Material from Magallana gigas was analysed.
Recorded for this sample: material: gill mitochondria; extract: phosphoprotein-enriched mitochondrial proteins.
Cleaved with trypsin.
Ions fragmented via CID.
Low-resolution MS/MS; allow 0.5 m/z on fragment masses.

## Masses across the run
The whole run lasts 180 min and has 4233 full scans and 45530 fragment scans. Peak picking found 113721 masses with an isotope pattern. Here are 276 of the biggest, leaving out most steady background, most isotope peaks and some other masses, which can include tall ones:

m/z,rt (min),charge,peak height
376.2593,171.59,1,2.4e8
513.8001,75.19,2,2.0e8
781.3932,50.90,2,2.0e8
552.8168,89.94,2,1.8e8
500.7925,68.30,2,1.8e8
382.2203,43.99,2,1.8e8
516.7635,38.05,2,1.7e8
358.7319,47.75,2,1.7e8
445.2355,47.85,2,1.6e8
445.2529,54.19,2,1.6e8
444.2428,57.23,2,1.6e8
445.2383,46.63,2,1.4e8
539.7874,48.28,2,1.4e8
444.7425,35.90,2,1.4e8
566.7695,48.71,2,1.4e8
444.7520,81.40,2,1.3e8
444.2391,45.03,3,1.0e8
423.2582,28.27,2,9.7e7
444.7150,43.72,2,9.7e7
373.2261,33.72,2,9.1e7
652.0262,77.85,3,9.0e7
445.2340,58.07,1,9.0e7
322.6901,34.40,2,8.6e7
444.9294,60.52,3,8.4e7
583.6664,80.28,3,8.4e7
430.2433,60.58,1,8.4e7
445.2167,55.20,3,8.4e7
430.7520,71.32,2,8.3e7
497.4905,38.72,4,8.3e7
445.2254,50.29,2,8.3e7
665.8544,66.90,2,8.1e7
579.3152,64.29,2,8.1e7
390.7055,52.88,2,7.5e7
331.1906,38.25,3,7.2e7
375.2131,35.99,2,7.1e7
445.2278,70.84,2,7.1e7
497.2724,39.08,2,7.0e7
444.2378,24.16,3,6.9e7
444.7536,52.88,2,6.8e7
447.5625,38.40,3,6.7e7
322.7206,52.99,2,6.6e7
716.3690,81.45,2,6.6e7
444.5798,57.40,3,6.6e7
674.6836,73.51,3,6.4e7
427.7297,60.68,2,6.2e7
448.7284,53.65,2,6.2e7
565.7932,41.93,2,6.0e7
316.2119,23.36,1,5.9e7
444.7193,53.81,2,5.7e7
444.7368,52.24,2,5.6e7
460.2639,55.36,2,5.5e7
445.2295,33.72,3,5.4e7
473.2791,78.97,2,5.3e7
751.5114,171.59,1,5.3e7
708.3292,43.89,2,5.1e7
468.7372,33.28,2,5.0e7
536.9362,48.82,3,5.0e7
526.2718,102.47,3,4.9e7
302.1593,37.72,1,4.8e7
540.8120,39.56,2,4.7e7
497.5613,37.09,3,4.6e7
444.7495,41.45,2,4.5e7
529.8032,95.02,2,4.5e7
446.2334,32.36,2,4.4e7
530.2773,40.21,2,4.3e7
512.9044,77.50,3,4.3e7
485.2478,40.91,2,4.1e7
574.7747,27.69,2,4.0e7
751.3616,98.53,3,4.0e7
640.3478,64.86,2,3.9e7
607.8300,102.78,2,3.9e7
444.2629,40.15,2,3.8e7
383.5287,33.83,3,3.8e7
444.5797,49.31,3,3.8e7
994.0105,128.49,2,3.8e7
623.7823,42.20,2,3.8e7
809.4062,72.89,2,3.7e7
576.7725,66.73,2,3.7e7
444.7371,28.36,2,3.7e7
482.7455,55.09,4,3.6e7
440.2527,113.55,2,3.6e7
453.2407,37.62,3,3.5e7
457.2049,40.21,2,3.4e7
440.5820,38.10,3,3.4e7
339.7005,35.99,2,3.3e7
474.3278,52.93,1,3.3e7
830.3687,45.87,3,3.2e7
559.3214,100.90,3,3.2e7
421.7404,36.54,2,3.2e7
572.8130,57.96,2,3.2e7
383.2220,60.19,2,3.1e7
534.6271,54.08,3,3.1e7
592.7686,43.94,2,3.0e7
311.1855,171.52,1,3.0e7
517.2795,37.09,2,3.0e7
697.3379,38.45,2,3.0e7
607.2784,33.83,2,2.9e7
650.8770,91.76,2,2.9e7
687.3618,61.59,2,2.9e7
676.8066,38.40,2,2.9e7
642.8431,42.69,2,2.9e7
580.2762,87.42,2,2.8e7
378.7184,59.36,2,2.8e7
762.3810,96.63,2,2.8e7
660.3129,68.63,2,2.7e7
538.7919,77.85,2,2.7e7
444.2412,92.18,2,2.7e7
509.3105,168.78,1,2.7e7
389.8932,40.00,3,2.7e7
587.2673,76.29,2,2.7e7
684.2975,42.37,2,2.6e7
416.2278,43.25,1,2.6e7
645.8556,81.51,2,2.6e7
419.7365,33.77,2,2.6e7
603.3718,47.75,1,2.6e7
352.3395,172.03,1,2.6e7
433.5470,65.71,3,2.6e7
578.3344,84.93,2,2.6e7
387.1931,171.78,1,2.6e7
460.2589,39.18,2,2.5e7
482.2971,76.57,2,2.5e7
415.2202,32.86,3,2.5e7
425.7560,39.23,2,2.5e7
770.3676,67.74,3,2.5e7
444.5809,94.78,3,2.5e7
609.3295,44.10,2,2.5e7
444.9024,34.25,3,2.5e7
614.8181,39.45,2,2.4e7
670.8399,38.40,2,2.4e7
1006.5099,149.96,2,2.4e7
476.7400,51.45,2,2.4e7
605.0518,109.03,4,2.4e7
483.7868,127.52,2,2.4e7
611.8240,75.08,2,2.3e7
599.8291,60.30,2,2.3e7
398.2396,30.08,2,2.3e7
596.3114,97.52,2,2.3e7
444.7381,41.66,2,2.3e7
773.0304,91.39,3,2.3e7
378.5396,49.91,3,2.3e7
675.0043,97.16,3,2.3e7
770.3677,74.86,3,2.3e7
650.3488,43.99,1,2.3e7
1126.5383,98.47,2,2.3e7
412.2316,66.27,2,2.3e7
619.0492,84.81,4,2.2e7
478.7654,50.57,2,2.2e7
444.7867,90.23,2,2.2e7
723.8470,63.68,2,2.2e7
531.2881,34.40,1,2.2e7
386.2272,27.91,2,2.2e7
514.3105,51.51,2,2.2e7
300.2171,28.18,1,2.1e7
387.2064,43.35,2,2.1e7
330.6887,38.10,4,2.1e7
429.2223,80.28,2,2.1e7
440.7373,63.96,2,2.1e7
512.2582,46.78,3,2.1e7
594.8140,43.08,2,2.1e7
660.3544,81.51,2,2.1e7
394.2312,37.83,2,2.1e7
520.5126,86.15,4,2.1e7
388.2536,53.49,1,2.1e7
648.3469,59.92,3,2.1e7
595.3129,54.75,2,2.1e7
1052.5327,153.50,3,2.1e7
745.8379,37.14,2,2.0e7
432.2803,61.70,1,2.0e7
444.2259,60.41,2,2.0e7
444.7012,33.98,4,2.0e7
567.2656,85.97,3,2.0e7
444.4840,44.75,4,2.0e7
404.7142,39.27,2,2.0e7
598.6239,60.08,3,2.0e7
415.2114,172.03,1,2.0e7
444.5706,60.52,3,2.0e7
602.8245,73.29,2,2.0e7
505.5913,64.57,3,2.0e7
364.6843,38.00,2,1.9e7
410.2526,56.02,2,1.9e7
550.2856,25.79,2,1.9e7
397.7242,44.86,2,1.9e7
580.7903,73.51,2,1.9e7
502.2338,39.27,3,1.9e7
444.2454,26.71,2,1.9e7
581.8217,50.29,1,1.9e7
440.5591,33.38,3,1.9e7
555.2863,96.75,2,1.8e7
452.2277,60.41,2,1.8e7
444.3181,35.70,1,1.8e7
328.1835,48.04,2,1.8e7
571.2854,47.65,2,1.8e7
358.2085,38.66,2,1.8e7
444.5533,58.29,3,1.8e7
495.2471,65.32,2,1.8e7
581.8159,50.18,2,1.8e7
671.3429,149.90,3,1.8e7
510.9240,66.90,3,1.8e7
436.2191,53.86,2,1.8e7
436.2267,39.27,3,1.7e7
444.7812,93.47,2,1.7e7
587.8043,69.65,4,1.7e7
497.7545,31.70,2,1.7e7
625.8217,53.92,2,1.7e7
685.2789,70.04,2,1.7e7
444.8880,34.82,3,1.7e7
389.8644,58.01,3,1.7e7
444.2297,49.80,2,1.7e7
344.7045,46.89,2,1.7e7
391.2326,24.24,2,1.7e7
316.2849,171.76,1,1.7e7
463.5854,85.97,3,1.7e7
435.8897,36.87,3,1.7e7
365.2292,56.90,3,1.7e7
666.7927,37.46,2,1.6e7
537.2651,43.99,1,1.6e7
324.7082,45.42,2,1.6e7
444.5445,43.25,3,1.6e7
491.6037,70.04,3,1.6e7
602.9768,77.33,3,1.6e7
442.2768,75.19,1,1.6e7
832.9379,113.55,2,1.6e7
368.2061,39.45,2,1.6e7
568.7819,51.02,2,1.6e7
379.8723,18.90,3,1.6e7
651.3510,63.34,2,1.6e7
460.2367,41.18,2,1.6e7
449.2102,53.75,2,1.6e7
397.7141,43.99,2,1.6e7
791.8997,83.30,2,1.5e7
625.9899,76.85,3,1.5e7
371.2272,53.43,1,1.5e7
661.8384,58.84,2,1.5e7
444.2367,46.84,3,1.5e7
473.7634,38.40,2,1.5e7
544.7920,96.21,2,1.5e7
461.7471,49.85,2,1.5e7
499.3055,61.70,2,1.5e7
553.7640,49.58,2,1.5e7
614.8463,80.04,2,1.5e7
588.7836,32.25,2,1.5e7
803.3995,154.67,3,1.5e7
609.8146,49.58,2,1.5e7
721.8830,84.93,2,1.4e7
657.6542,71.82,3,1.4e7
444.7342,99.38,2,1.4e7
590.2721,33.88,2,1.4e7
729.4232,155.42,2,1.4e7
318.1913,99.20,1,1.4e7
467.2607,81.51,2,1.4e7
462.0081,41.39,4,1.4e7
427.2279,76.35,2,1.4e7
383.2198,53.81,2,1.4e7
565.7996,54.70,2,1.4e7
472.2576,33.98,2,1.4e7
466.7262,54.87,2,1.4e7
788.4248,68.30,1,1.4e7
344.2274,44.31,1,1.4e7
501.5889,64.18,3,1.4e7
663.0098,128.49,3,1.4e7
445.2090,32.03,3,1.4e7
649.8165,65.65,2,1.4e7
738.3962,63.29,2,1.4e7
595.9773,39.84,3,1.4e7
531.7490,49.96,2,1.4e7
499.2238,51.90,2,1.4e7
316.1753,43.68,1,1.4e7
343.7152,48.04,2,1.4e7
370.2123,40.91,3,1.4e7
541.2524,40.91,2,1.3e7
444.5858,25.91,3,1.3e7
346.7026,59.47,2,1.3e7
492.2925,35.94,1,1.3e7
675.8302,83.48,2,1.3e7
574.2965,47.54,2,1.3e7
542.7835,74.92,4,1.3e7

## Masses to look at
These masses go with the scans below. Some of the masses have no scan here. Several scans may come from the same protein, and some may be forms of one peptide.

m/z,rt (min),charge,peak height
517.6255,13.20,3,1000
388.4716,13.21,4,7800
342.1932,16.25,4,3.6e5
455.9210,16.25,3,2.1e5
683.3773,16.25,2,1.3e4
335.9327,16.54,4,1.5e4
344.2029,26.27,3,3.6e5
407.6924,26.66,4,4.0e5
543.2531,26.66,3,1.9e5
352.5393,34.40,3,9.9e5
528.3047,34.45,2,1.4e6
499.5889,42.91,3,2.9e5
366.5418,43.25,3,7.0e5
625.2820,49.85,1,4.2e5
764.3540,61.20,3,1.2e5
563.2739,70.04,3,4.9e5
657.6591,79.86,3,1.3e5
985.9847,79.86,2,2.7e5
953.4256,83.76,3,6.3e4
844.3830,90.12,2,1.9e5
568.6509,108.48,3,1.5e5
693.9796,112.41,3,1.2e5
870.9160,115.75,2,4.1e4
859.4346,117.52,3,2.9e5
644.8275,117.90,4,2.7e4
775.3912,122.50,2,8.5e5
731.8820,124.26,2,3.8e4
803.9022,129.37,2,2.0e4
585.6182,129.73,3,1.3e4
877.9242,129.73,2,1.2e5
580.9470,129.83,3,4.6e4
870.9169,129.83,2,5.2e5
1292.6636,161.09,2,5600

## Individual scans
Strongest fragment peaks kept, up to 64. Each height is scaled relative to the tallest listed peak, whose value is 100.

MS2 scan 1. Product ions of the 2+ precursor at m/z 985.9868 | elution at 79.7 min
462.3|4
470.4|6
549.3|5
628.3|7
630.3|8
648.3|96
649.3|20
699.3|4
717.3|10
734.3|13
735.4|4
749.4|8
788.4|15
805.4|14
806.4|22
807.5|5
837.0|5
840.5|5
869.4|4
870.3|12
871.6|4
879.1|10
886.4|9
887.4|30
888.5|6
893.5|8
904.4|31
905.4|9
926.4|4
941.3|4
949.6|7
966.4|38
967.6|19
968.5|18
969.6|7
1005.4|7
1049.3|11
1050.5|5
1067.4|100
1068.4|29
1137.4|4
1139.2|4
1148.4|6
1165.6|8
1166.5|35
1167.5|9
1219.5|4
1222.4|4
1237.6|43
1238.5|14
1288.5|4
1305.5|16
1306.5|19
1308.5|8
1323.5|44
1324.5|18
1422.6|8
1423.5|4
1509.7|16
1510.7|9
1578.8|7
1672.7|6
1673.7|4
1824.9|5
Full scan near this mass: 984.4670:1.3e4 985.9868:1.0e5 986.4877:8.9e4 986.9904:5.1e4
Suggested sequence: NALYSNAAVTC(+57.02)GTPGTFVK, high
Source protein: Calpain catalytic domain-containing protein (A0A8W8M7F7, Magallana gigas)
Interpreted peaks:
ion	m/z
y6	648.3
y7 +T	749.4
y8 +G	806.4
y9 +C(+57.02)	966.4
y10 +T	1067.4
y11 +V	1166.5
y12 +A	1237.6
y13 +A	1308.5
y14 +N	1422.6
y15 +S	1509.7
y16 +Y	1672.7
y16++	837.0
y17++ +L	893.5
b4	462.3
b5 +S	549.3
b7 +NA	734.3
b8 +A	805.4
b9 +V	904.4
b10 +T	1005.4
b11 +C(+57.02)	1165.6
b12 +G	1222.4
b13 +T	1323.5
b16 +PGT	1578.8
b18 +FV	1824.9
y6-H2O	630.3
y12-H2O	1219.5
b7-NH3	717.3
b9-H2O	886.4
b9-NH3	887.4
b13-H2O	1305.5
b13-NH3	1306.5
a11	1137.4
b8-NH3 or y8-H2O	788.4
y6 13C	649.3
b7 13C	735.4
y8 13C	807.5
b9-NH3 13C	888.5
b9 13C	905.4
y9 13C	967.6
y10 13C	1068.4
y11 13C	1167.5
y12 13C	1238.5
b13 13C	1324.5
y14 13C	1423.5
y15 13C	1510.7
y16 13C	1673.7

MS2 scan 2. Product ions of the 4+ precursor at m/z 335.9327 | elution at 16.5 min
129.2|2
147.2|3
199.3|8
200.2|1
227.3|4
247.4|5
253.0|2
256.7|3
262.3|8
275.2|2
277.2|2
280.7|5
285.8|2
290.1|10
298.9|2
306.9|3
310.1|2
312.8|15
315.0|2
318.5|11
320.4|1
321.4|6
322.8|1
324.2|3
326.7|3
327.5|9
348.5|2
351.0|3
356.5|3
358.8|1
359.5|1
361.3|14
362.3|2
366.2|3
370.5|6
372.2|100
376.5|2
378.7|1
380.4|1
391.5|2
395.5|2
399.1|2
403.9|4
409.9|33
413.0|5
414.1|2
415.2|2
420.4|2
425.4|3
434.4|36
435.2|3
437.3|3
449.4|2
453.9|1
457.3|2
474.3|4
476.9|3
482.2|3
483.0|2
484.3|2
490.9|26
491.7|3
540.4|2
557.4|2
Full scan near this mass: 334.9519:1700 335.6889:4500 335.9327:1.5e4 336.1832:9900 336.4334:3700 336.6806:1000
Suggested sequence: HHVIHDQLVDK, high
Source protein: 2-oxoglutarate dehydrogenase, mitochondrial (A0A8W8HLX2, Magallana gigas)
Interpreted peaks:
ion	m/z
y1 +K	147.2
y2 +D	262.3
y3 +V	361.3
y4 +L	474.3
b5++	312.8
b7++ +DQ	434.4
b7+++	290.1
b8++ +L	490.9
y3 13C	362.3

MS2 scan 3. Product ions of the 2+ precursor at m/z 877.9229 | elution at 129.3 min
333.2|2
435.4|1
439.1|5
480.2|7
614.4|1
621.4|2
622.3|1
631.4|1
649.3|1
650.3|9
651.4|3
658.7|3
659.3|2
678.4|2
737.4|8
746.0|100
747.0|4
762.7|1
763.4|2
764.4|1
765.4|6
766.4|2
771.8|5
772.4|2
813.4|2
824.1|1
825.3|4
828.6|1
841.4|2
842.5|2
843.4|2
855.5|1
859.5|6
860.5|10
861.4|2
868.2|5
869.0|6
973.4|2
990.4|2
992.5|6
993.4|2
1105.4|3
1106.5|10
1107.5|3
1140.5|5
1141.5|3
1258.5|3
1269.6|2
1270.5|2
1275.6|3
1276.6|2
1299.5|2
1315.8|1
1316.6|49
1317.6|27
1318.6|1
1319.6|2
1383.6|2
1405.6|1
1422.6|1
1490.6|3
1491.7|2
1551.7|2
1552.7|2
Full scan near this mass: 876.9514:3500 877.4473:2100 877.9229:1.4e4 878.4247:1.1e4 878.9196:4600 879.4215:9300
Suggested sequence: TYC(+71.04)PLNNLDGLFEGK, fairly high
Source protein: 2-oxoglutarate dehydrogenase, mitochondrial (A0A8W8HLX2, Magallana gigas)
Interpreted peaks:
ion	m/z
y3 +EGK	333.2
y4 +F	480.2
y6 +GL	650.3
y7 +D	765.4
y9 +NL	992.5
y10 +N	1106.5
y12 +PL	1316.6
y12++	659.3
y13 +C(+71.04)	1490.6
y13++	746.0
b3 +TYC(+71.04)	439.1
b6 +PLN	763.4
b8 +NL	990.4
b9 +D	1105.4
b11 +GL	1275.6
b12 +F	1422.6
b13 +E	1551.7
y8-H2O	860.5
y12-NH3	1299.5
b8-NH3	973.4
b11-NH3	1258.5
prec-H2O++	869.0
y6 13C	651.4
y7 13C	766.4
y9 13C	993.4
y10 13C	1107.5
b11 13C	1276.6
y12 13C	1317.6
y13 13C	1491.7
b13 13C	1552.7

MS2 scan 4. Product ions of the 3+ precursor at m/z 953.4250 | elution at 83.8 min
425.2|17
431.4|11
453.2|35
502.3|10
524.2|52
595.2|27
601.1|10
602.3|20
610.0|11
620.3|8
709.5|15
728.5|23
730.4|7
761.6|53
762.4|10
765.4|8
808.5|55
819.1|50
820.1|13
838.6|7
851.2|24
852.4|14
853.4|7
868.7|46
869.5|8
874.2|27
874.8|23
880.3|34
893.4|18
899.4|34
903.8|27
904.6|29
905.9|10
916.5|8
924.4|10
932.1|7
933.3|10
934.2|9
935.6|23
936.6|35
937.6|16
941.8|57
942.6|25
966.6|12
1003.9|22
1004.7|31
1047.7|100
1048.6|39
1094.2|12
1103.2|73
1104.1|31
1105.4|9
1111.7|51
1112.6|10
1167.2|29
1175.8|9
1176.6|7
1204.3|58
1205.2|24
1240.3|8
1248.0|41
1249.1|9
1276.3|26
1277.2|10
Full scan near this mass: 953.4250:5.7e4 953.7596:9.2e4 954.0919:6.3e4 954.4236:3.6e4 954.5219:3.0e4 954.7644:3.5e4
Suggested sequence: YGSGSGQQSVTAVDSTDDHNSYWQIR, high
Source protein: MIR domain-containing protein (A0A8W8NHD7, Magallana gigas)
Interpreted peaks:
ion	m/z
y4	602.3
y7 +NSY	966.6
y9++ +DH	610.0
y12++ +STD	761.6
y13++ +D	819.1
y14++ +V	868.7
y15++ +A	903.8
y19++	1111.7
y20++ +Q	1175.8
y21++ +G	1204.3
y22++ +S	1248.0
y23++ +G	1276.3
y23+++	851.2
y24+++ +S	880.3
y25+++ +G	899.4
b7-NH3	620.3
b20++ or y17++	1003.9
y18++ or b21++	1047.7

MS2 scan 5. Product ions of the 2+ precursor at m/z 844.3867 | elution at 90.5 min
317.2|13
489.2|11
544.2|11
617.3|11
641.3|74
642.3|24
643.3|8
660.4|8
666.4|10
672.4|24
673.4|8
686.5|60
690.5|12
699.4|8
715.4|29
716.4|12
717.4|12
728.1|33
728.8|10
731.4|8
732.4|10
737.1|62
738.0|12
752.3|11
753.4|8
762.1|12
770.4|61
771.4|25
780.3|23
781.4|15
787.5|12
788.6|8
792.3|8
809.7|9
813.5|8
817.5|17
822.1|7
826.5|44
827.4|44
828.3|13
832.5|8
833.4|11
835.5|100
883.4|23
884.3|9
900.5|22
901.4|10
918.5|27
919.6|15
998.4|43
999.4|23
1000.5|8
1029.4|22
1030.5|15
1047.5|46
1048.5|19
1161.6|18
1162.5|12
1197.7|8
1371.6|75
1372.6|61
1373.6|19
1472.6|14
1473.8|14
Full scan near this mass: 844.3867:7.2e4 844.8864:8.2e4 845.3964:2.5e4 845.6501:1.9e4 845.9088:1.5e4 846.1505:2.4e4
Suggested sequence: SQTPLYDIEPHQME, high
Source protein: Calpain catalytic domain-containing protein (A0A8W8M7F7, Magallana gigas) (or a close relative)
Interpreted peaks:
ion	m/z
y4	544.2
y5 +P	641.3
y6 +E	770.4
y7 +I	883.4
y8 +D	998.4
y9 +Y	1161.6
y11 +PL	1371.6
y11++	686.5
y12 +T	1472.6
y12++	737.1
b3 +SQT	317.2
b8	918.5
b9 +E	1047.5
y6-H2O	752.3
b6-H2O	672.4
b8-H2O	900.5
b9-H2O	1029.4
prec-H2O++	835.5
y5 13C	642.3
y6 13C	771.4
y7 13C	884.3
b8 13C	919.6
y8 13C	999.4
b9 13C	1048.5
y9 13C	1162.5
y11 13C	1372.6
y12 13C	1473.8

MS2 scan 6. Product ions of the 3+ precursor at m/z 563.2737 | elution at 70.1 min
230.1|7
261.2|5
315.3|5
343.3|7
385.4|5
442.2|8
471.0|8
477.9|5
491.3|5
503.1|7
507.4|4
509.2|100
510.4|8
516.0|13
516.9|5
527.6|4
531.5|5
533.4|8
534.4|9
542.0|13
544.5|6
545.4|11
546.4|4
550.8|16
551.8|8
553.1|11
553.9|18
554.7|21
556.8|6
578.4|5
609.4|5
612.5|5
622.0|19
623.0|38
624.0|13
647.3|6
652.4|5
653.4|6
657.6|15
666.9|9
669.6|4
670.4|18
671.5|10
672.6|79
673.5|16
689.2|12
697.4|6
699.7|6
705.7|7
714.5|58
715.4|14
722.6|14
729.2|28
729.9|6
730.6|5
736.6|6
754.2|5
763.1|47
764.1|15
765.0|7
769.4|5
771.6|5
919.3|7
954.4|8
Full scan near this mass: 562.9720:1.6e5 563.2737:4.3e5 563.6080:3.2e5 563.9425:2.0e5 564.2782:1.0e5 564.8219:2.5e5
Suggested sequence: YPNASISWVQEEHK, high
Source protein: 2-oxoglutarate dehydrogenase, mitochondrial (A0A8W8HLX2, Magallana gigas)
Interpreted peaks:
ion	m/z
y5	670.4
y6 +V	769.4
y9++ +ISW	578.4
y10++ +S	622.0
y11++ +A	657.6
y12++ +N	714.5
y13++ +P	763.1
y13+++	509.2
b2 +YP	261.2
b5 +NAS	533.4
b8 +ISW	919.3
b13++	771.6
y5 13C	671.5

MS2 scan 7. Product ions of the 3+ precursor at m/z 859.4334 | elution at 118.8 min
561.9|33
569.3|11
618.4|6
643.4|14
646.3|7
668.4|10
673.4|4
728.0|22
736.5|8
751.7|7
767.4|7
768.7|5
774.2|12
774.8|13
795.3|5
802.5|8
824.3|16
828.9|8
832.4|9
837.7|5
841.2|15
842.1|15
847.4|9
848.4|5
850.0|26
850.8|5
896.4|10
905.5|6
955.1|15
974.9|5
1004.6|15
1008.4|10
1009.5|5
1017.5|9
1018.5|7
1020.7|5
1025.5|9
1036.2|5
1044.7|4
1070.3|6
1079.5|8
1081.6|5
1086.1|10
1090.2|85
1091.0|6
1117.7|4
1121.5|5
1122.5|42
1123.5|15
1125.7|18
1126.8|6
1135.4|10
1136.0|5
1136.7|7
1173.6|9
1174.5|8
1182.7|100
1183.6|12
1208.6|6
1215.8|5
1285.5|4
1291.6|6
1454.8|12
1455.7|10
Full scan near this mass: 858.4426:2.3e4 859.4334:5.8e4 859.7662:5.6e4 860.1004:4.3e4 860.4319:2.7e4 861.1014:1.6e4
Suggested sequence: VINAPIFHVNADYPEEVVYVC(+57.02)K, high
Source protein: 2-oxoglutarate dehydrogenase, mitochondrial (A0A8W8HLX2, Magallana gigas)
Interpreted peaks:
ion	m/z
y4	569.3
y5 +V	668.4
y6 +V	767.4
y7 +E	896.4
y8 +E	1025.5
y9 +P	1122.5
y9++	561.9
y10 +Y	1285.5
y10++	643.4
y12++ +AD	736.5
y18++	1090.2
y19++ +A	1125.7
y20++ +N	1182.7
b12	1291.6
b12++	646.3
b13 +Y	1454.8
b13++	728.0
b15++ +PE	841.2
b16++ +E	905.5
b17++ +V	955.1
b18++ +V	1004.6
b19++ +Y	1086.1
b20++ +V	1135.4
b21++ +C(+57.02)	1215.8
y8-NH3	1008.4
y20-H2O++	1173.6
b15-NH3++ or b15-H2O++	832.4
y8-NH3 13C	1009.5
y9 13C	1123.5
b13 13C	1455.7

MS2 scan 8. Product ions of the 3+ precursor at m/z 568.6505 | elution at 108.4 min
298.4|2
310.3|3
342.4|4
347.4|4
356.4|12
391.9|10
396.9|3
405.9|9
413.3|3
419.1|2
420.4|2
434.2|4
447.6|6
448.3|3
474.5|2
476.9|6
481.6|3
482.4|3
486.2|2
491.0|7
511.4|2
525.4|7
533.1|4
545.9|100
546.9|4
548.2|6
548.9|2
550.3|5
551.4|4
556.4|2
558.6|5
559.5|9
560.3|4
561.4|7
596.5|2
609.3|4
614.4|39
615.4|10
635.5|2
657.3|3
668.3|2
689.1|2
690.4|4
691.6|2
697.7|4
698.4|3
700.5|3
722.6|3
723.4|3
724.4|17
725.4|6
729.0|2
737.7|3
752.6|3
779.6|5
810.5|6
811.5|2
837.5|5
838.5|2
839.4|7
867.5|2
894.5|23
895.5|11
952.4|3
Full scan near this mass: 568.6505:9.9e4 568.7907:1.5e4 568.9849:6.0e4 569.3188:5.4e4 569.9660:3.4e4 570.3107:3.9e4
Suggested sequence: LKGESVPVGIDWLYK, high
Source protein: Calpain catalytic domain-containing protein (A0A8W8M7F7, Magallana gigas)
Interpreted peaks:
ion	m/z
y2 +YK	310.3
y4 +WL	609.3
y5 +D	724.4
y6 +I	837.5
y7 +G	894.5
y9++ +PV	545.9
b6	614.4
b7++ +P	356.4
b8 +V	810.5
b8++	405.9
b9 +G	867.5
b9++	434.2
b6 13C	615.4
y5 13C	725.4
b8 13C	811.5
y6 13C	838.5
y7 13C	895.5

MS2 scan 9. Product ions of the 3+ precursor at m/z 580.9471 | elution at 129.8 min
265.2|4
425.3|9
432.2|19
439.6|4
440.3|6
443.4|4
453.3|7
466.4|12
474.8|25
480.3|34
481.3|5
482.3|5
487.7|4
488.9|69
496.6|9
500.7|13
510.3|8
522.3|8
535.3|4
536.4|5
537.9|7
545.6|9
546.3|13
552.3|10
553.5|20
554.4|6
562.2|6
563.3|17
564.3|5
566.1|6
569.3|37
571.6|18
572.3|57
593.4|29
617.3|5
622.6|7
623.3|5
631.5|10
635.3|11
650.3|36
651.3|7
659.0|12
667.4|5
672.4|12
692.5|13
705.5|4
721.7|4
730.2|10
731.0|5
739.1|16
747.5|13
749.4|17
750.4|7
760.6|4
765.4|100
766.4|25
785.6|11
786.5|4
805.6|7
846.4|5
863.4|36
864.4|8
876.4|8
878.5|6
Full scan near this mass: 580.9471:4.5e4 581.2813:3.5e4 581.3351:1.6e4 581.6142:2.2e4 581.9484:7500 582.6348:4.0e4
Relative to scan 3, the neutral mass is about 14.01 Da lighter. The peaks in common include scan 3's y4, y6, y7 and y12++. Moved by the same mass, divided by the ion's charge: scan 3's b3 to 425.3, b6 to 749.4, y13++ to 739.1.
Suggested sequence: TYC(+57.02)PLNNLDGLFEGK, high
Source protein: 2-oxoglutarate dehydrogenase, mitochondrial (A0A8W8HLX2, Magallana gigas)
Interpreted peaks:
ion	m/z
y4	480.3
y5 +L	593.4
y6 +G	650.3
y7 +D	765.4
y8 +L	878.5
y9++ +N	496.6
y12++ +PLN	659.0
y13++ +C(+57.02)	739.1
b2 +TY	265.2
b3 +C(+57.02)	425.3
b4 +P	522.3
b5 +L	635.3
b6 +N	749.4
b7 +N	863.4
b7++	432.2
b8++ +L	488.9
b9++ +D	546.3
b11++ +GL	631.5
b5-H2O	617.3
b7-NH3	846.4
y4 13C	481.3
y6 13C	651.3
b6 13C	750.4
y7 13C	766.4
b7 13C	864.4

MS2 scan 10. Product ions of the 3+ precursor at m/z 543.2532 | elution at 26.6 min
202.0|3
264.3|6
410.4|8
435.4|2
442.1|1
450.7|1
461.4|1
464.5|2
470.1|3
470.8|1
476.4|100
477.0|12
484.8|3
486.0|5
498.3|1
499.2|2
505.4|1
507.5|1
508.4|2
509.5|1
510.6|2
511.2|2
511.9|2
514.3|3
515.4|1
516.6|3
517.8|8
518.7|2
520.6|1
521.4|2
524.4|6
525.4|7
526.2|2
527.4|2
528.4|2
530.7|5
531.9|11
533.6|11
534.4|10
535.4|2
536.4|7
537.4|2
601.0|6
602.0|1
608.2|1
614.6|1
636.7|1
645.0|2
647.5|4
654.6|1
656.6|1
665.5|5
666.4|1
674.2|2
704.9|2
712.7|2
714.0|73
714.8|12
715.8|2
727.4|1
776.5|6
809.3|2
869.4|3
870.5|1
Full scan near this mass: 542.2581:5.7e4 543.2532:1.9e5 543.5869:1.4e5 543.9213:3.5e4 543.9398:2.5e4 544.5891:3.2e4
Suggested sequence: SNPEEHDYEVRPR, high
Source protein: Calpain catalytic domain-containing protein (A0A8W8M7F7, Magallana gigas)
Interpreted peaks:
ion	m/z
y4++	264.3
y6++ +YE	410.4
y8++ +HD	536.4
y10++ +EE	665.5
y11++ +P	714.0
y11+++	476.4
b2 +SN	202.0

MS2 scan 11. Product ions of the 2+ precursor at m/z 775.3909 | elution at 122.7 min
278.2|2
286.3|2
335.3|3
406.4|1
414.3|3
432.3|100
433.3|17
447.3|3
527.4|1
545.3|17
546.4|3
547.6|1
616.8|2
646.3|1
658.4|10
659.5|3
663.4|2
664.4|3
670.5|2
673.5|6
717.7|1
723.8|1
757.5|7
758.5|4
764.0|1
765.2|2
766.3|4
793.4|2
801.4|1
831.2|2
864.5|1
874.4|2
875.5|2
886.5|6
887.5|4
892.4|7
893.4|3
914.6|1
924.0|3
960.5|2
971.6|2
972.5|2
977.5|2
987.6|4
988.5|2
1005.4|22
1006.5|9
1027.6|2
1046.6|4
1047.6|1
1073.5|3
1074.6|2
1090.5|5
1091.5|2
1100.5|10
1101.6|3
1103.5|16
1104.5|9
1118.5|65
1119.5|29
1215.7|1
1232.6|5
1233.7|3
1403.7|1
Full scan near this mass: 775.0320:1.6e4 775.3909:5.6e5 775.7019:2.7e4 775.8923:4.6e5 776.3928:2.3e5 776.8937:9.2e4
Suggested sequence: FGLEGC(+57.02)EVLIPGMK, high
Source protein: 2-oxoglutarate dehydrogenase, mitochondrial (A0A8W8HLX2, Magallana gigas)
Interpreted peaks:
ion	m/z
y3 +GMK	335.3
y4 +P	432.3
y5 +I	545.3
y6 +L	658.4
y7 +V	757.5
y8 +E	886.5
y9 +C(+57.02)	1046.6
y10 +G	1103.5
y11 +E	1232.6
y12++ +L	673.5
b4	447.3
b8	892.4
b9 +L	1005.4
b10 +I	1118.5
b13 +PGM	1403.7
y4-H2O	414.3
b8-H2O	874.4
b9-H2O	987.6
b10-H2O	1100.5
y4 13C	433.3
y5 13C	546.4
y6 13C	659.5
y7 13C	758.5
y8 13C	887.5
b8 13C	893.4
b9-H2O 13C	988.5
b9 13C	1006.5
y9 13C	1047.6
b10-H2O 13C	1101.6
y10 13C	1104.5
b10 13C	1119.5
y11 13C	1233.7

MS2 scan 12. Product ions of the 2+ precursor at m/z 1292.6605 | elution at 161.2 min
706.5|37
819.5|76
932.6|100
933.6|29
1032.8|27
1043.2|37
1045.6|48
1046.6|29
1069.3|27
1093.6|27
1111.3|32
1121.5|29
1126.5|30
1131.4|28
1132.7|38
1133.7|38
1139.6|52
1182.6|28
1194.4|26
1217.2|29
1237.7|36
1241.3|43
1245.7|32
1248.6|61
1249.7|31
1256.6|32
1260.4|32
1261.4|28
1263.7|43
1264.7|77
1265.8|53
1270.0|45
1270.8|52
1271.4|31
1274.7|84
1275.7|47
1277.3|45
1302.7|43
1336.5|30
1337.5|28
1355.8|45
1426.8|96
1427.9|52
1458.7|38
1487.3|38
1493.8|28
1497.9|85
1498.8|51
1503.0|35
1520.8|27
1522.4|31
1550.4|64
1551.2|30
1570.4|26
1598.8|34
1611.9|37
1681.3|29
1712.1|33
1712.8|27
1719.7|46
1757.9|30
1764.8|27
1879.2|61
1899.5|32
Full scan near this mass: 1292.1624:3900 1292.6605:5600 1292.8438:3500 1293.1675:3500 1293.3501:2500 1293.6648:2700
Suggested sequence: TVDWALGETIAYMSLLIDGYPVR via the M+1 peak, fairly high
Source protein: 2-oxoglutarate dehydrogenase, mitochondrial (A0A8W8HLX2, Magallana gigas)
Interpreted peaks:
ion	m/z
y6	706.5
y7 +I	819.5
y8 +L	932.6
y9 +L	1045.6
y10 +S	1132.7
y11 +M	1263.7
y12 +Y	1426.8
y13 +A	1497.9
y15 +TI	1712.1
b16	1764.8
y19-H2O++	1032.8
b12-H2O	1302.7
b14-H2O	1520.8
y8 13C	933.6
y9 13C	1046.6
y12 13C	1427.9
y13 13C	1498.8

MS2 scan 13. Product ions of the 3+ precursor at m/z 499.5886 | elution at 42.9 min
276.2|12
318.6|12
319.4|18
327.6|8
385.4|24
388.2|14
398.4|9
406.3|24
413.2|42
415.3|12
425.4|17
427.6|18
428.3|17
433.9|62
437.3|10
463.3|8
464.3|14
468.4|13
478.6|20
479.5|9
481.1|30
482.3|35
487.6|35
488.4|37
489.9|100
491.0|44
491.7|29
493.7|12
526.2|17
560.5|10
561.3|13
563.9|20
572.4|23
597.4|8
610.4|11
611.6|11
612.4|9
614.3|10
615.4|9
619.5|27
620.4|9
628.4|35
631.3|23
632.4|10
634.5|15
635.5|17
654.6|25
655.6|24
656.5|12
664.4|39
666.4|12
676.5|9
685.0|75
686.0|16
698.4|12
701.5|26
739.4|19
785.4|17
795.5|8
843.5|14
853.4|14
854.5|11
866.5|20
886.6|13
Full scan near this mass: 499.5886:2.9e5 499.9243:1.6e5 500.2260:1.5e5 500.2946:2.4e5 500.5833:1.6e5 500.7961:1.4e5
Suggested sequence: not identified

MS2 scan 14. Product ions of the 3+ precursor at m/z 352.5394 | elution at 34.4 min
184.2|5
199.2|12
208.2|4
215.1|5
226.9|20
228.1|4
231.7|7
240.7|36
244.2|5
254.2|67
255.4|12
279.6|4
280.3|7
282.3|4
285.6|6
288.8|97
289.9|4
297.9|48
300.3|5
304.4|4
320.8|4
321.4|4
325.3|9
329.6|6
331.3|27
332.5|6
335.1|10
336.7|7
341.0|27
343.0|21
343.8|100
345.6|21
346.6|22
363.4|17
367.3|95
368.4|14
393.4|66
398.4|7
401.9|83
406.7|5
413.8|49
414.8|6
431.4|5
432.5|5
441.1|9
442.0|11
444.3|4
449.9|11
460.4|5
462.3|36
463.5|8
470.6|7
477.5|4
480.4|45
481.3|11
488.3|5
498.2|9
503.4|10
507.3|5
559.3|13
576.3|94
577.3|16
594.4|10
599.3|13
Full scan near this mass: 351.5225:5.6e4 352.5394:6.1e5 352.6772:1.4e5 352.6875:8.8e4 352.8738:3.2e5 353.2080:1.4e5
Suggested sequence: RPLINMSPK, high
Source protein: 2-oxoglutarate dehydrogenase, mitochondrial (A0A8W8HLX2, Magallana gigas)
Interpreted peaks:
ion	m/z
y2 +PK	244.2
y3 +S	331.3
y4 +M	462.3
y5 +N	576.3
y5++	288.8
y7++ +LI	401.9
b2 +RP	254.2
b3 +L	367.3
b4 +I	480.4
b4++	240.7
b5 +N	594.4
b5++	297.9
b6++ +M	363.4
y5-NH3	559.3
prec-H2O+++	346.6
b3 13C	368.4
y4 13C	463.5
b4 13C	481.3
y5 13C	577.3

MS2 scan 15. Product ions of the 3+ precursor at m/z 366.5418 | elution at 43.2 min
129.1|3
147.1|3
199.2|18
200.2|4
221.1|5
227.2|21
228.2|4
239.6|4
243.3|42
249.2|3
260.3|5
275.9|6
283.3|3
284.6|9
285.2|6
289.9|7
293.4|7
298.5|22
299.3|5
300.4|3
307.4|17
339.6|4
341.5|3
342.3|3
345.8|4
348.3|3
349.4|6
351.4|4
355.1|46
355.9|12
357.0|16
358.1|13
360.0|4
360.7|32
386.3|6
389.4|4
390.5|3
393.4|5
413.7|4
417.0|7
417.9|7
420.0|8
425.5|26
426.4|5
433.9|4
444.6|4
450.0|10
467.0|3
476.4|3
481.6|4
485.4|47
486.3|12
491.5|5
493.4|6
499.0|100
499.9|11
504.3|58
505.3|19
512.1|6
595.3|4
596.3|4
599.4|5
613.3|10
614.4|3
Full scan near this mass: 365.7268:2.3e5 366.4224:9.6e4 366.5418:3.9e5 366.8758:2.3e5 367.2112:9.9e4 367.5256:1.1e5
Suggested sequence: TFHINPQIK, high
Source protein: Calpain catalytic domain-containing protein (A0A8W8M7F7, Magallana gigas)
Interpreted peaks:
ion	m/z
y1 +K	147.1
y2 +I	260.3
y4 +PQ	485.4
y4++	243.3
y5 +N	599.4
y6++ +I	357.0
y7++ +H	425.5
y8++ +F	499.0
b2 +TF	249.2
b3 +H	386.3
b5 +IN	613.3
b5++	307.4
b7++ +PQ	420.0
b5-H2O++ or b5-NH3++	298.5
prec-H2O+++	360.7
y4 13C	486.3
b5 13C	614.4

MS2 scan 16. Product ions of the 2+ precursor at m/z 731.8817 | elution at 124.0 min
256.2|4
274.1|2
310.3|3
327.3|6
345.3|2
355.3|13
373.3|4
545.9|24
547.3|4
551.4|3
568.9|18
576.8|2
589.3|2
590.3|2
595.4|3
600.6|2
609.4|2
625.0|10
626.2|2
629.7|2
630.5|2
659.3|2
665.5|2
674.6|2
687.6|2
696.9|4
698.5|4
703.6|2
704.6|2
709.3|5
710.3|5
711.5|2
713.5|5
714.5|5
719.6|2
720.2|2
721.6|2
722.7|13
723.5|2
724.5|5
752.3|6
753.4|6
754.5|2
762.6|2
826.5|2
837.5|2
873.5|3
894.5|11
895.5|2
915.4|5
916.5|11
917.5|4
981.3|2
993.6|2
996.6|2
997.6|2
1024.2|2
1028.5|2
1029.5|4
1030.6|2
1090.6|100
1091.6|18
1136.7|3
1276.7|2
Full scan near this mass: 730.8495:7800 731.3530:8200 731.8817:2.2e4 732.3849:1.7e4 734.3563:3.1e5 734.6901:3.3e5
Against scan 8, this peptide measures about 241.18 Da lighter. Recurring here: that scan's y2, y4, y5, y6, y7 and y9++. Shifted by that mass: scan 8's b6 to 373.3 (b4 here).
Suggested sequence: GESVPVGIDWLYK, high
Source protein: Calpain catalytic domain-containing protein (A0A8W8M7F7, Magallana gigas)
Interpreted peaks:
ion	m/z
y2 +YK	310.3
y4 +WL	609.4
y5 +D	724.5
y6 +I	837.5
y7 +G	894.5
y9 +PV	1090.6
y9++	545.9
y10++ +V	595.4
b4	373.3
b3-H2O	256.2
b4-H2O	355.3
b6-H2O	551.4
b8-H2O	721.6
a4	345.3
prec-H2O++	722.7
y7 13C	895.5
y9 13C	1091.6

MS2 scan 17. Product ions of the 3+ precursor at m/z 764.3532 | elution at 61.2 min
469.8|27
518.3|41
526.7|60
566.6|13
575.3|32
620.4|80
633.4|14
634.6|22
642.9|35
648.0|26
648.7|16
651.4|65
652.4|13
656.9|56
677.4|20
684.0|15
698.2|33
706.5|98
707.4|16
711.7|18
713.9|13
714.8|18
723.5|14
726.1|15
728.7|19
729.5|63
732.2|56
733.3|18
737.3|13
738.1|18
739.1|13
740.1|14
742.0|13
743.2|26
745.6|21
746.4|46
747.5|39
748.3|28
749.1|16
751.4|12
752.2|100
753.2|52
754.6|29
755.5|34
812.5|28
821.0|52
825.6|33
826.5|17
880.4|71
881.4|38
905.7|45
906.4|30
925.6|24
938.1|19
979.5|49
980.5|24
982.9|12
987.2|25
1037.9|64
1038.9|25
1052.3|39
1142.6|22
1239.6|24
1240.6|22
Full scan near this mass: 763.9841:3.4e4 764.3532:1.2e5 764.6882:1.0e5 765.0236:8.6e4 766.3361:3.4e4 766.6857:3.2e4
Suggested sequence: RN(+0.98)GHNENDNPYVTQPIMYK, low; else RNGHNEN(+0.98)DNPYVTQPIMYK, very low; else RNGHN(+0.98)ENDNPYVTQPIMYK, very low
Source protein: 2-oxoglutarate dehydrogenase, mitochondrial (A0A8W8HLX2, Magallana gigas)
Interpreted peaks, taking the likeliest candidate:
ion	m/z
y5	651.4
y7 +TQ	880.4
y8 +V	979.5
y9 +Y	1142.6
y10 +P	1239.6
y10++	620.4
y11++ +N	677.4
b8	938.1
b8++	469.8
b9 +N	1052.3
b9++	526.7
b10++ +P	575.3
b11++ +Y	656.9
b12++ +V	706.5
b14++ +TQ	821.0
y5-H2O	633.4
y5 13C	652.4
y7 13C	881.4
y8 13C	980.5
y10 13C	1240.6

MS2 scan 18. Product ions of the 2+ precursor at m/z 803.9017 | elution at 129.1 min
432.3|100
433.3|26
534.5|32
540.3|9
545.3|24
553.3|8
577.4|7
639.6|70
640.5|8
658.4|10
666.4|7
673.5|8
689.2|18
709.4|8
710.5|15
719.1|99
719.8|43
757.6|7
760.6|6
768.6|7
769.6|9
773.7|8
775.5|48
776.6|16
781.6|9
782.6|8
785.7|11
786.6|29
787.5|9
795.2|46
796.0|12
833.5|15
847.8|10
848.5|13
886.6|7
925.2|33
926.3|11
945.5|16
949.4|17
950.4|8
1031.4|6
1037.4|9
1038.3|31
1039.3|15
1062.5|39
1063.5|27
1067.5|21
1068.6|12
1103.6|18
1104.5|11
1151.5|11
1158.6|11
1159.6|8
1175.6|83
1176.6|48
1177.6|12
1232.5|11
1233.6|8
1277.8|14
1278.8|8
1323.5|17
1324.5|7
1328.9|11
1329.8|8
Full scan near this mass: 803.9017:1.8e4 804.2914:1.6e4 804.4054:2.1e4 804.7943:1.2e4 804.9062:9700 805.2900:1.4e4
Compared with scan 11, this peptide measures about 57.02 Da heavier. Recurring here: scan 11's y4, y5, y6, y7, y8, y10, y11 and y12++. Moved by the same mass: scan 11's b8 to 949.4, b9 to 1062.5, b10 to 1175.6.
Suggested sequence: (+57.02)-FGLEGC(+57.02)EVLIPGMK, medium
Source protein: 2-oxoglutarate dehydrogenase, mitochondrial (A0A8W8HLX2, Magallana gigas), if the peptide is right
Interpreted peaks:
ion	m/z
y4	432.3
y5 +I	545.3
y6 +L	658.4
y7 +V	757.6
y8 +E	886.6
y10 +GC(+57.02)	1103.6
y11 +E	1232.5
y12++ +L	673.5
b8	949.4
b9 +L	1062.5
b10 +I	1175.6
prec-H2O++	795.2
y4 13C	433.3
b8 13C	950.4
b9 13C	1063.5
y10 13C	1104.5
b10 13C	1176.6
y11 13C	1233.6

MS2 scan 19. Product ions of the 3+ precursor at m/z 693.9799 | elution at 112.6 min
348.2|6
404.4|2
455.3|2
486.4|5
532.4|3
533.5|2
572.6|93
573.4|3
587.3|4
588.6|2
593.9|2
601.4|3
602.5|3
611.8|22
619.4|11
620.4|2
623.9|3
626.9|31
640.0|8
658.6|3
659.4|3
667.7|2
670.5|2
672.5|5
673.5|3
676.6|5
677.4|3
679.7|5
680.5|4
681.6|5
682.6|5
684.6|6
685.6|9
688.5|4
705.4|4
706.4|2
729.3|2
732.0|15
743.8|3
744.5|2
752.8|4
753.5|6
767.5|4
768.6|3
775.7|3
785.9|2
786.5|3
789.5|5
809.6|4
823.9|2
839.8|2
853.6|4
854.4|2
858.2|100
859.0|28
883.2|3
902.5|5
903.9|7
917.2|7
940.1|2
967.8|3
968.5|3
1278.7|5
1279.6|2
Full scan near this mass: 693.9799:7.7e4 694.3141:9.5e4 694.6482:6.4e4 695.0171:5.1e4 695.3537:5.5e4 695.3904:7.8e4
Suggested sequence: DSYPLEPPNYDGIFHC(+57.02)R, high
Source protein: Calpain catalytic domain-containing protein (A0A8W8M7F7, Magallana gigas)
Interpreted peaks:
ion	m/z
y4	619.4
y6 +GI	789.5
y10	1278.7
y10++	640.0
y13++ +LEP	809.6
y14++ +P	858.2
y14+++	572.6
y15+++ +Y	626.9
b6	705.4
y4-H2O	601.4
b3-H2O	348.2
y4 13C	620.4
y10 13C	1279.6

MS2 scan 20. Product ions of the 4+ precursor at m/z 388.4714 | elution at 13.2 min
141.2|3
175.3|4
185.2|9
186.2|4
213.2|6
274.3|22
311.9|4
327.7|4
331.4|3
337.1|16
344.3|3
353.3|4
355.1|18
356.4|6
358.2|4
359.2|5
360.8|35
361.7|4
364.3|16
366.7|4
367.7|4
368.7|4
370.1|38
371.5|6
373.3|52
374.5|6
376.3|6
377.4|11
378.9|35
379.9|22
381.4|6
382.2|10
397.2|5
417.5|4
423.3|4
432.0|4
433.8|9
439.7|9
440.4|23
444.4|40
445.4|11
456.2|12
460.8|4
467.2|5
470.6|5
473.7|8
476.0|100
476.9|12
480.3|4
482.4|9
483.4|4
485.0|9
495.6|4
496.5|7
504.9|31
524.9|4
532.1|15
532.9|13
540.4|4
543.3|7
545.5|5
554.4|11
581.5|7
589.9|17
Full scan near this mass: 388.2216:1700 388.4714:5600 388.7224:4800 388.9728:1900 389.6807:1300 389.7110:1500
Suggested sequence: (+57.02)-KVAEKEHEVAVVR, fairly high
Source protein: 2-oxoglutarate dehydrogenase, mitochondrial (A0A8W8HLX2, Magallana gigas)
Interpreted peaks:
ion	m/z
y1 +R	175.3
y2 +V	274.3
y3 +V	373.3
y4 +A	444.4
y5 +V	543.3
y12+++	456.2
b7++	440.4
b8++ +E	504.9
b9++ +V	554.4
b9+++	370.1
y6++ or b8+++	337.1
y4 13C	445.4

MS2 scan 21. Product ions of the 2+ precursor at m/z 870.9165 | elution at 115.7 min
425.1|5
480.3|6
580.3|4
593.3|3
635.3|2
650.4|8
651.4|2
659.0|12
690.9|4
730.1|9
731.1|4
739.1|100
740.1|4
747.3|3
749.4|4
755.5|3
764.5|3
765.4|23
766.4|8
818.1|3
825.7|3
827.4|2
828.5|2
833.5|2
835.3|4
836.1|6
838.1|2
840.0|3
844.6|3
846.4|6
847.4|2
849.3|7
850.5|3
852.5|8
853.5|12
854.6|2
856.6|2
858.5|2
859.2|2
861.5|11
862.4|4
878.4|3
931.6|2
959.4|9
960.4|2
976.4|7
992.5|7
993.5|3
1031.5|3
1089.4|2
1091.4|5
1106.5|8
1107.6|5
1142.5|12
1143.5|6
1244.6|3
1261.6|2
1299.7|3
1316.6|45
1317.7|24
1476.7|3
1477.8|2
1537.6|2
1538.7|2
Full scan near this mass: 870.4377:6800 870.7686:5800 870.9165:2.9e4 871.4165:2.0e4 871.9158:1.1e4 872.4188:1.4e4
The same neutral mass as scan 9, at another charge, but 14 min earlier. Recurring here: that scan's b6, y4, y5, y6, y7, y8, y12++ and y13++.
Suggested sequence: TYC(+57.02)PLNNLDGLFEGK, high
Source protein: 2-oxoglutarate dehydrogenase, mitochondrial (A0A8W8HLX2, Magallana gigas)
Interpreted peaks:
ion	m/z
y4	480.3
y5 +L	593.3
y6 +G	650.4
y7 +D	765.4
y8 +L	878.4
y9 +N	992.5
y10 +N	1106.5
y12 +PL	1316.6
y12++	659.0
y13 +C(+57.02)	1476.7
y13++	739.1
b3 +TYC(+57.02)	425.1
b5 +PL	635.3
b6 +N	749.4
b8 +NL	976.4
b9 +D	1091.4
b11 +GL	1261.6
b13 +FE	1537.6
y7-H2O	747.3
y10-NH3	1089.4
y12-NH3	1299.7
y13-H2O++	730.1
b7-NH3	846.4
b8-NH3	959.4
b11-NH3	1244.6
y6 13C	651.4
y7 13C	766.4
b7-NH3 13C	847.4
b8-NH3 13C	960.4
y9 13C	993.5
y10 13C	1107.6
y12 13C	1317.7
y13 13C	1477.8
b13 13C	1538.7

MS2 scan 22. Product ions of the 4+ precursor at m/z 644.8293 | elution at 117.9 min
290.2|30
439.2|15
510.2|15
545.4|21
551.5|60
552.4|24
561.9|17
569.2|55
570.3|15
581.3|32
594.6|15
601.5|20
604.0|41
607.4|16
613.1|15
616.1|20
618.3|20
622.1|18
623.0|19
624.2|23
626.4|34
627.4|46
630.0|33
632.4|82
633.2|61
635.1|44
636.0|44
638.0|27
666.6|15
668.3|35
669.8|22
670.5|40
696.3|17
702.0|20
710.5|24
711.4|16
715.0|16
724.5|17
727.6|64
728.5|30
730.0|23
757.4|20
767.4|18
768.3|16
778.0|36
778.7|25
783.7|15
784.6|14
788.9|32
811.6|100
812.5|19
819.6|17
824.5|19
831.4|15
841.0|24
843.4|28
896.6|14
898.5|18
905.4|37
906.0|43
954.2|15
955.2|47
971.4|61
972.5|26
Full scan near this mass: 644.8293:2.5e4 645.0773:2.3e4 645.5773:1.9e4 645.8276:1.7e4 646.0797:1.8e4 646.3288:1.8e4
The same neutral mass as scan 7, at another charge. Shared peaks include scan 7's b15++, b16++, b17++, y4, y5, y6 and y9++.
Suggested sequence: VINAPIFHVNADYPEEVVYVC(+57.02)K, fairly high
Source protein: 2-oxoglutarate dehydrogenase, mitochondrial (A0A8W8HLX2, Magallana gigas)
Interpreted peaks:
ion	m/z
y4	569.2
y5 +V	668.3
y6 +V	767.4
y9++ +PEE	561.9
y20+++	788.9
b15++	841.0
b16++ +E	905.4
b17++ +V	955.2
y7 or b16-H2O++	896.6
y4 13C	570.3

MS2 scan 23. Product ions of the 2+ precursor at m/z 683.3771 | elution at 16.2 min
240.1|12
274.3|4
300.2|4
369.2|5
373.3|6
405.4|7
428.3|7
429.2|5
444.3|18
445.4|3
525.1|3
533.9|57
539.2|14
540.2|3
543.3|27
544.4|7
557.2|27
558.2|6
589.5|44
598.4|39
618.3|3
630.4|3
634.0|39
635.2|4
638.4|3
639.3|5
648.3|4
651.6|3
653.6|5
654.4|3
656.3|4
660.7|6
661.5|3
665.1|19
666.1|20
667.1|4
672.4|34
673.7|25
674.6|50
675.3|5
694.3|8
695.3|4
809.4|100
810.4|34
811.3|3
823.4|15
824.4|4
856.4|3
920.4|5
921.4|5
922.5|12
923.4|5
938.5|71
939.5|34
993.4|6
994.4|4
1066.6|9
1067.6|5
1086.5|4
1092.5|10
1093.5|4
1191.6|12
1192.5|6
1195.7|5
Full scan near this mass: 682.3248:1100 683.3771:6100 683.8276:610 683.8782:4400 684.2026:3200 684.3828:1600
Compared with scan 20, this peptide measures about 185.12 Da lighter. Shared peaks include that scan's y2, y3, y4 and y5.
Suggested sequence: VAEKEHEVAVVR, high
Source protein: 2-oxoglutarate dehydrogenase, mitochondrial (A0A8W8HLX2, Magallana gigas)
Interpreted peaks:
ion	m/z
y2 +VR	274.3
y3 +V	373.3
y4 +A	444.3
y5 +V	543.3
y6 +E	672.4
y7 +H	809.4
y7++	405.4
y8 +E	938.5
y9 +K	1066.6
y9++	533.9
y10 +E	1195.7
y10++	598.4
y11++ +A	634.0
b3 +VAE	300.2
b4 +K	428.3
b5 +E	557.2
b6 +H	694.3
b7 +E	823.4
b8 +V	922.5
b9 +A	993.4
b10 +V	1092.5
b11 +V	1191.6
y8-H2O	920.4
y10-H2O++	589.5
b5-H2O	539.2
prec-H2O++	674.6
y4 13C	445.4
y5 13C	544.4
b5 13C	558.2
b6 13C	695.3
y7 13C	810.4
b7 13C	824.4
b8 13C	923.4
y8 13C	939.5
b9 13C	994.4
y9 13C	1067.6
b10 13C	1093.5
b11 13C	1192.5

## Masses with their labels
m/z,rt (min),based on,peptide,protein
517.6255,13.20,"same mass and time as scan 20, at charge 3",(+57.02)-KVAEKEHEVAVVR,"2-oxoglutarate dehydrogenase, mitochondrial (A0A8W8HLX2)"
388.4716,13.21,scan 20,(+57.02)-KVAEKEHEVAVVR,"2-oxoglutarate dehydrogenase, mitochondrial (A0A8W8HLX2)"
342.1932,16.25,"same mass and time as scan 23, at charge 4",VAEKEHEVAVVR,"2-oxoglutarate dehydrogenase, mitochondrial (A0A8W8HLX2)"
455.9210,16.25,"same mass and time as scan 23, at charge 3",VAEKEHEVAVVR,"2-oxoglutarate dehydrogenase, mitochondrial (A0A8W8HLX2)"
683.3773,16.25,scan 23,VAEKEHEVAVVR,"2-oxoglutarate dehydrogenase, mitochondrial (A0A8W8HLX2)"
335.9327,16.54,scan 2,HHVIHDQLVDK,"2-oxoglutarate dehydrogenase, mitochondrial (A0A8W8HLX2)"
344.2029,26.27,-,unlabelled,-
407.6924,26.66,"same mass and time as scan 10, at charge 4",SNPEEHDYEVRPR,Calpain catalytic domain-containing protein (A0A8W8M7F7)
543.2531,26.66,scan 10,SNPEEHDYEVRPR,Calpain catalytic domain-containing protein (A0A8W8M7F7)
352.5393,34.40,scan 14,RPLINMSPK,"2-oxoglutarate dehydrogenase, mitochondrial (A0A8W8HLX2)"
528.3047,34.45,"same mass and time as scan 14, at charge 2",RPLINMSPK,"2-oxoglutarate dehydrogenase, mitochondrial (A0A8W8HLX2)"
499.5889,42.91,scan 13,unlabelled,-
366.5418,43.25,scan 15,TFHINPQIK,Calpain catalytic domain-containing protein (A0A8W8M7F7)
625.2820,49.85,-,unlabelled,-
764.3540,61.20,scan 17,RN(+0.98)GHNENDNPYVTQPIMYK (site uncertain),"2-oxoglutarate dehydrogenase, mitochondrial (A0A8W8HLX2)"
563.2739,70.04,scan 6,YPNASISWVQEEHK,"2-oxoglutarate dehydrogenase, mitochondrial (A0A8W8HLX2)"
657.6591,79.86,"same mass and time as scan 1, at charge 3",NALYSNAAVTC(+57.02)GTPGTFVK,Calpain catalytic domain-containing protein (A0A8W8M7F7)
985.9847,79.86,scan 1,NALYSNAAVTC(+57.02)GTPGTFVK,Calpain catalytic domain-containing protein (A0A8W8M7F7)
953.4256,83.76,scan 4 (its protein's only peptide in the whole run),YGSGSGQQSVTAVDSTDDHNSYWQIR,MIR domain-containing protein (A0A8W8NHD7) (rests on one peptide)
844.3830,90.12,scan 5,SQTPLYDIEPHQME,Calpain catalytic domain-containing protein (A0A8W8M7F7) (or a close relative)
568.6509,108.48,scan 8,LKGESVPVGIDWLYK,Calpain catalytic domain-containing protein (A0A8W8M7F7)
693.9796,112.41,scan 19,DSYPLEPPNYDGIFHC(+57.02)R,Calpain catalytic domain-containing protein (A0A8W8M7F7)
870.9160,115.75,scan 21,TYC(+57.02)PLNNLDGLFEGK,"2-oxoglutarate dehydrogenase, mitochondrial (A0A8W8HLX2)"
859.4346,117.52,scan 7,VINAPIFHVNADYPEEVVYVC(+57.02)K,"2-oxoglutarate dehydrogenase, mitochondrial (A0A8W8HLX2)"
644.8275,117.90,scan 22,VINAPIFHVNADYPEEVVYVC(+57.02)K,"2-oxoglutarate dehydrogenase, mitochondrial (A0A8W8HLX2)"
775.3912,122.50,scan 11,FGLEGC(+57.02)EVLIPGMK,"2-oxoglutarate dehydrogenase, mitochondrial (A0A8W8HLX2)"
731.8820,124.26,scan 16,GESVPVGIDWLYK,Calpain catalytic domain-containing protein (A0A8W8M7F7)
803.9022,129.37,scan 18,(+57.02)-FGLEGC(+57.02)EVLIPGMK (uncertain),"2-oxoglutarate dehydrogenase, mitochondrial (A0A8W8HLX2), if the peptide is right"
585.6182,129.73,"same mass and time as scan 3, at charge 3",TYC(+71.04)PLNNLDGLFEGK,"2-oxoglutarate dehydrogenase, mitochondrial (A0A8W8HLX2)"
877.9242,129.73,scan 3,TYC(+71.04)PLNNLDGLFEGK,"2-oxoglutarate dehydrogenase, mitochondrial (A0A8W8HLX2)"
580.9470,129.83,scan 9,TYC(+57.02)PLNNLDGLFEGK,"2-oxoglutarate dehydrogenase, mitochondrial (A0A8W8HLX2)"
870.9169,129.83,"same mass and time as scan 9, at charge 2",TYC(+57.02)PLNNLDGLFEGK,"2-oxoglutarate dehydrogenase, mitochondrial (A0A8W8HLX2)"
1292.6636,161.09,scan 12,TVDWALGETIAYMSLLIDGYPVR via the M+1 peak,"2-oxoglutarate dehydrogenase, mitochondrial (A0A8W8HLX2)"

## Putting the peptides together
- Scans 1, 5, 8, 10, 15, 16 and 19: 7 peptides of Calpain catalytic domain-containing protein (A0A8W8M7F7, Magallana gigas). These scans cover residues 41-53, 135-151, 244-262, 541-549, 576-590 and 644-657 of its 657 residues. 1 of the peptides could also come from a close relative.
- Scans 2, 3, 6, 7, 9, 11, 12, 14, 17, 20, 21, 22 and 23: 10 peptides of 2-oxoglutarate dehydrogenase, mitochondrial (A0A8W8HLX2, Magallana gigas). These scans cover residues 250-263, 439-460, 482-500, 618-640, 655-665, 667-681, 824-832, 889-901 and 920-933 of its 1287 residues. Scan 18 may belong here too.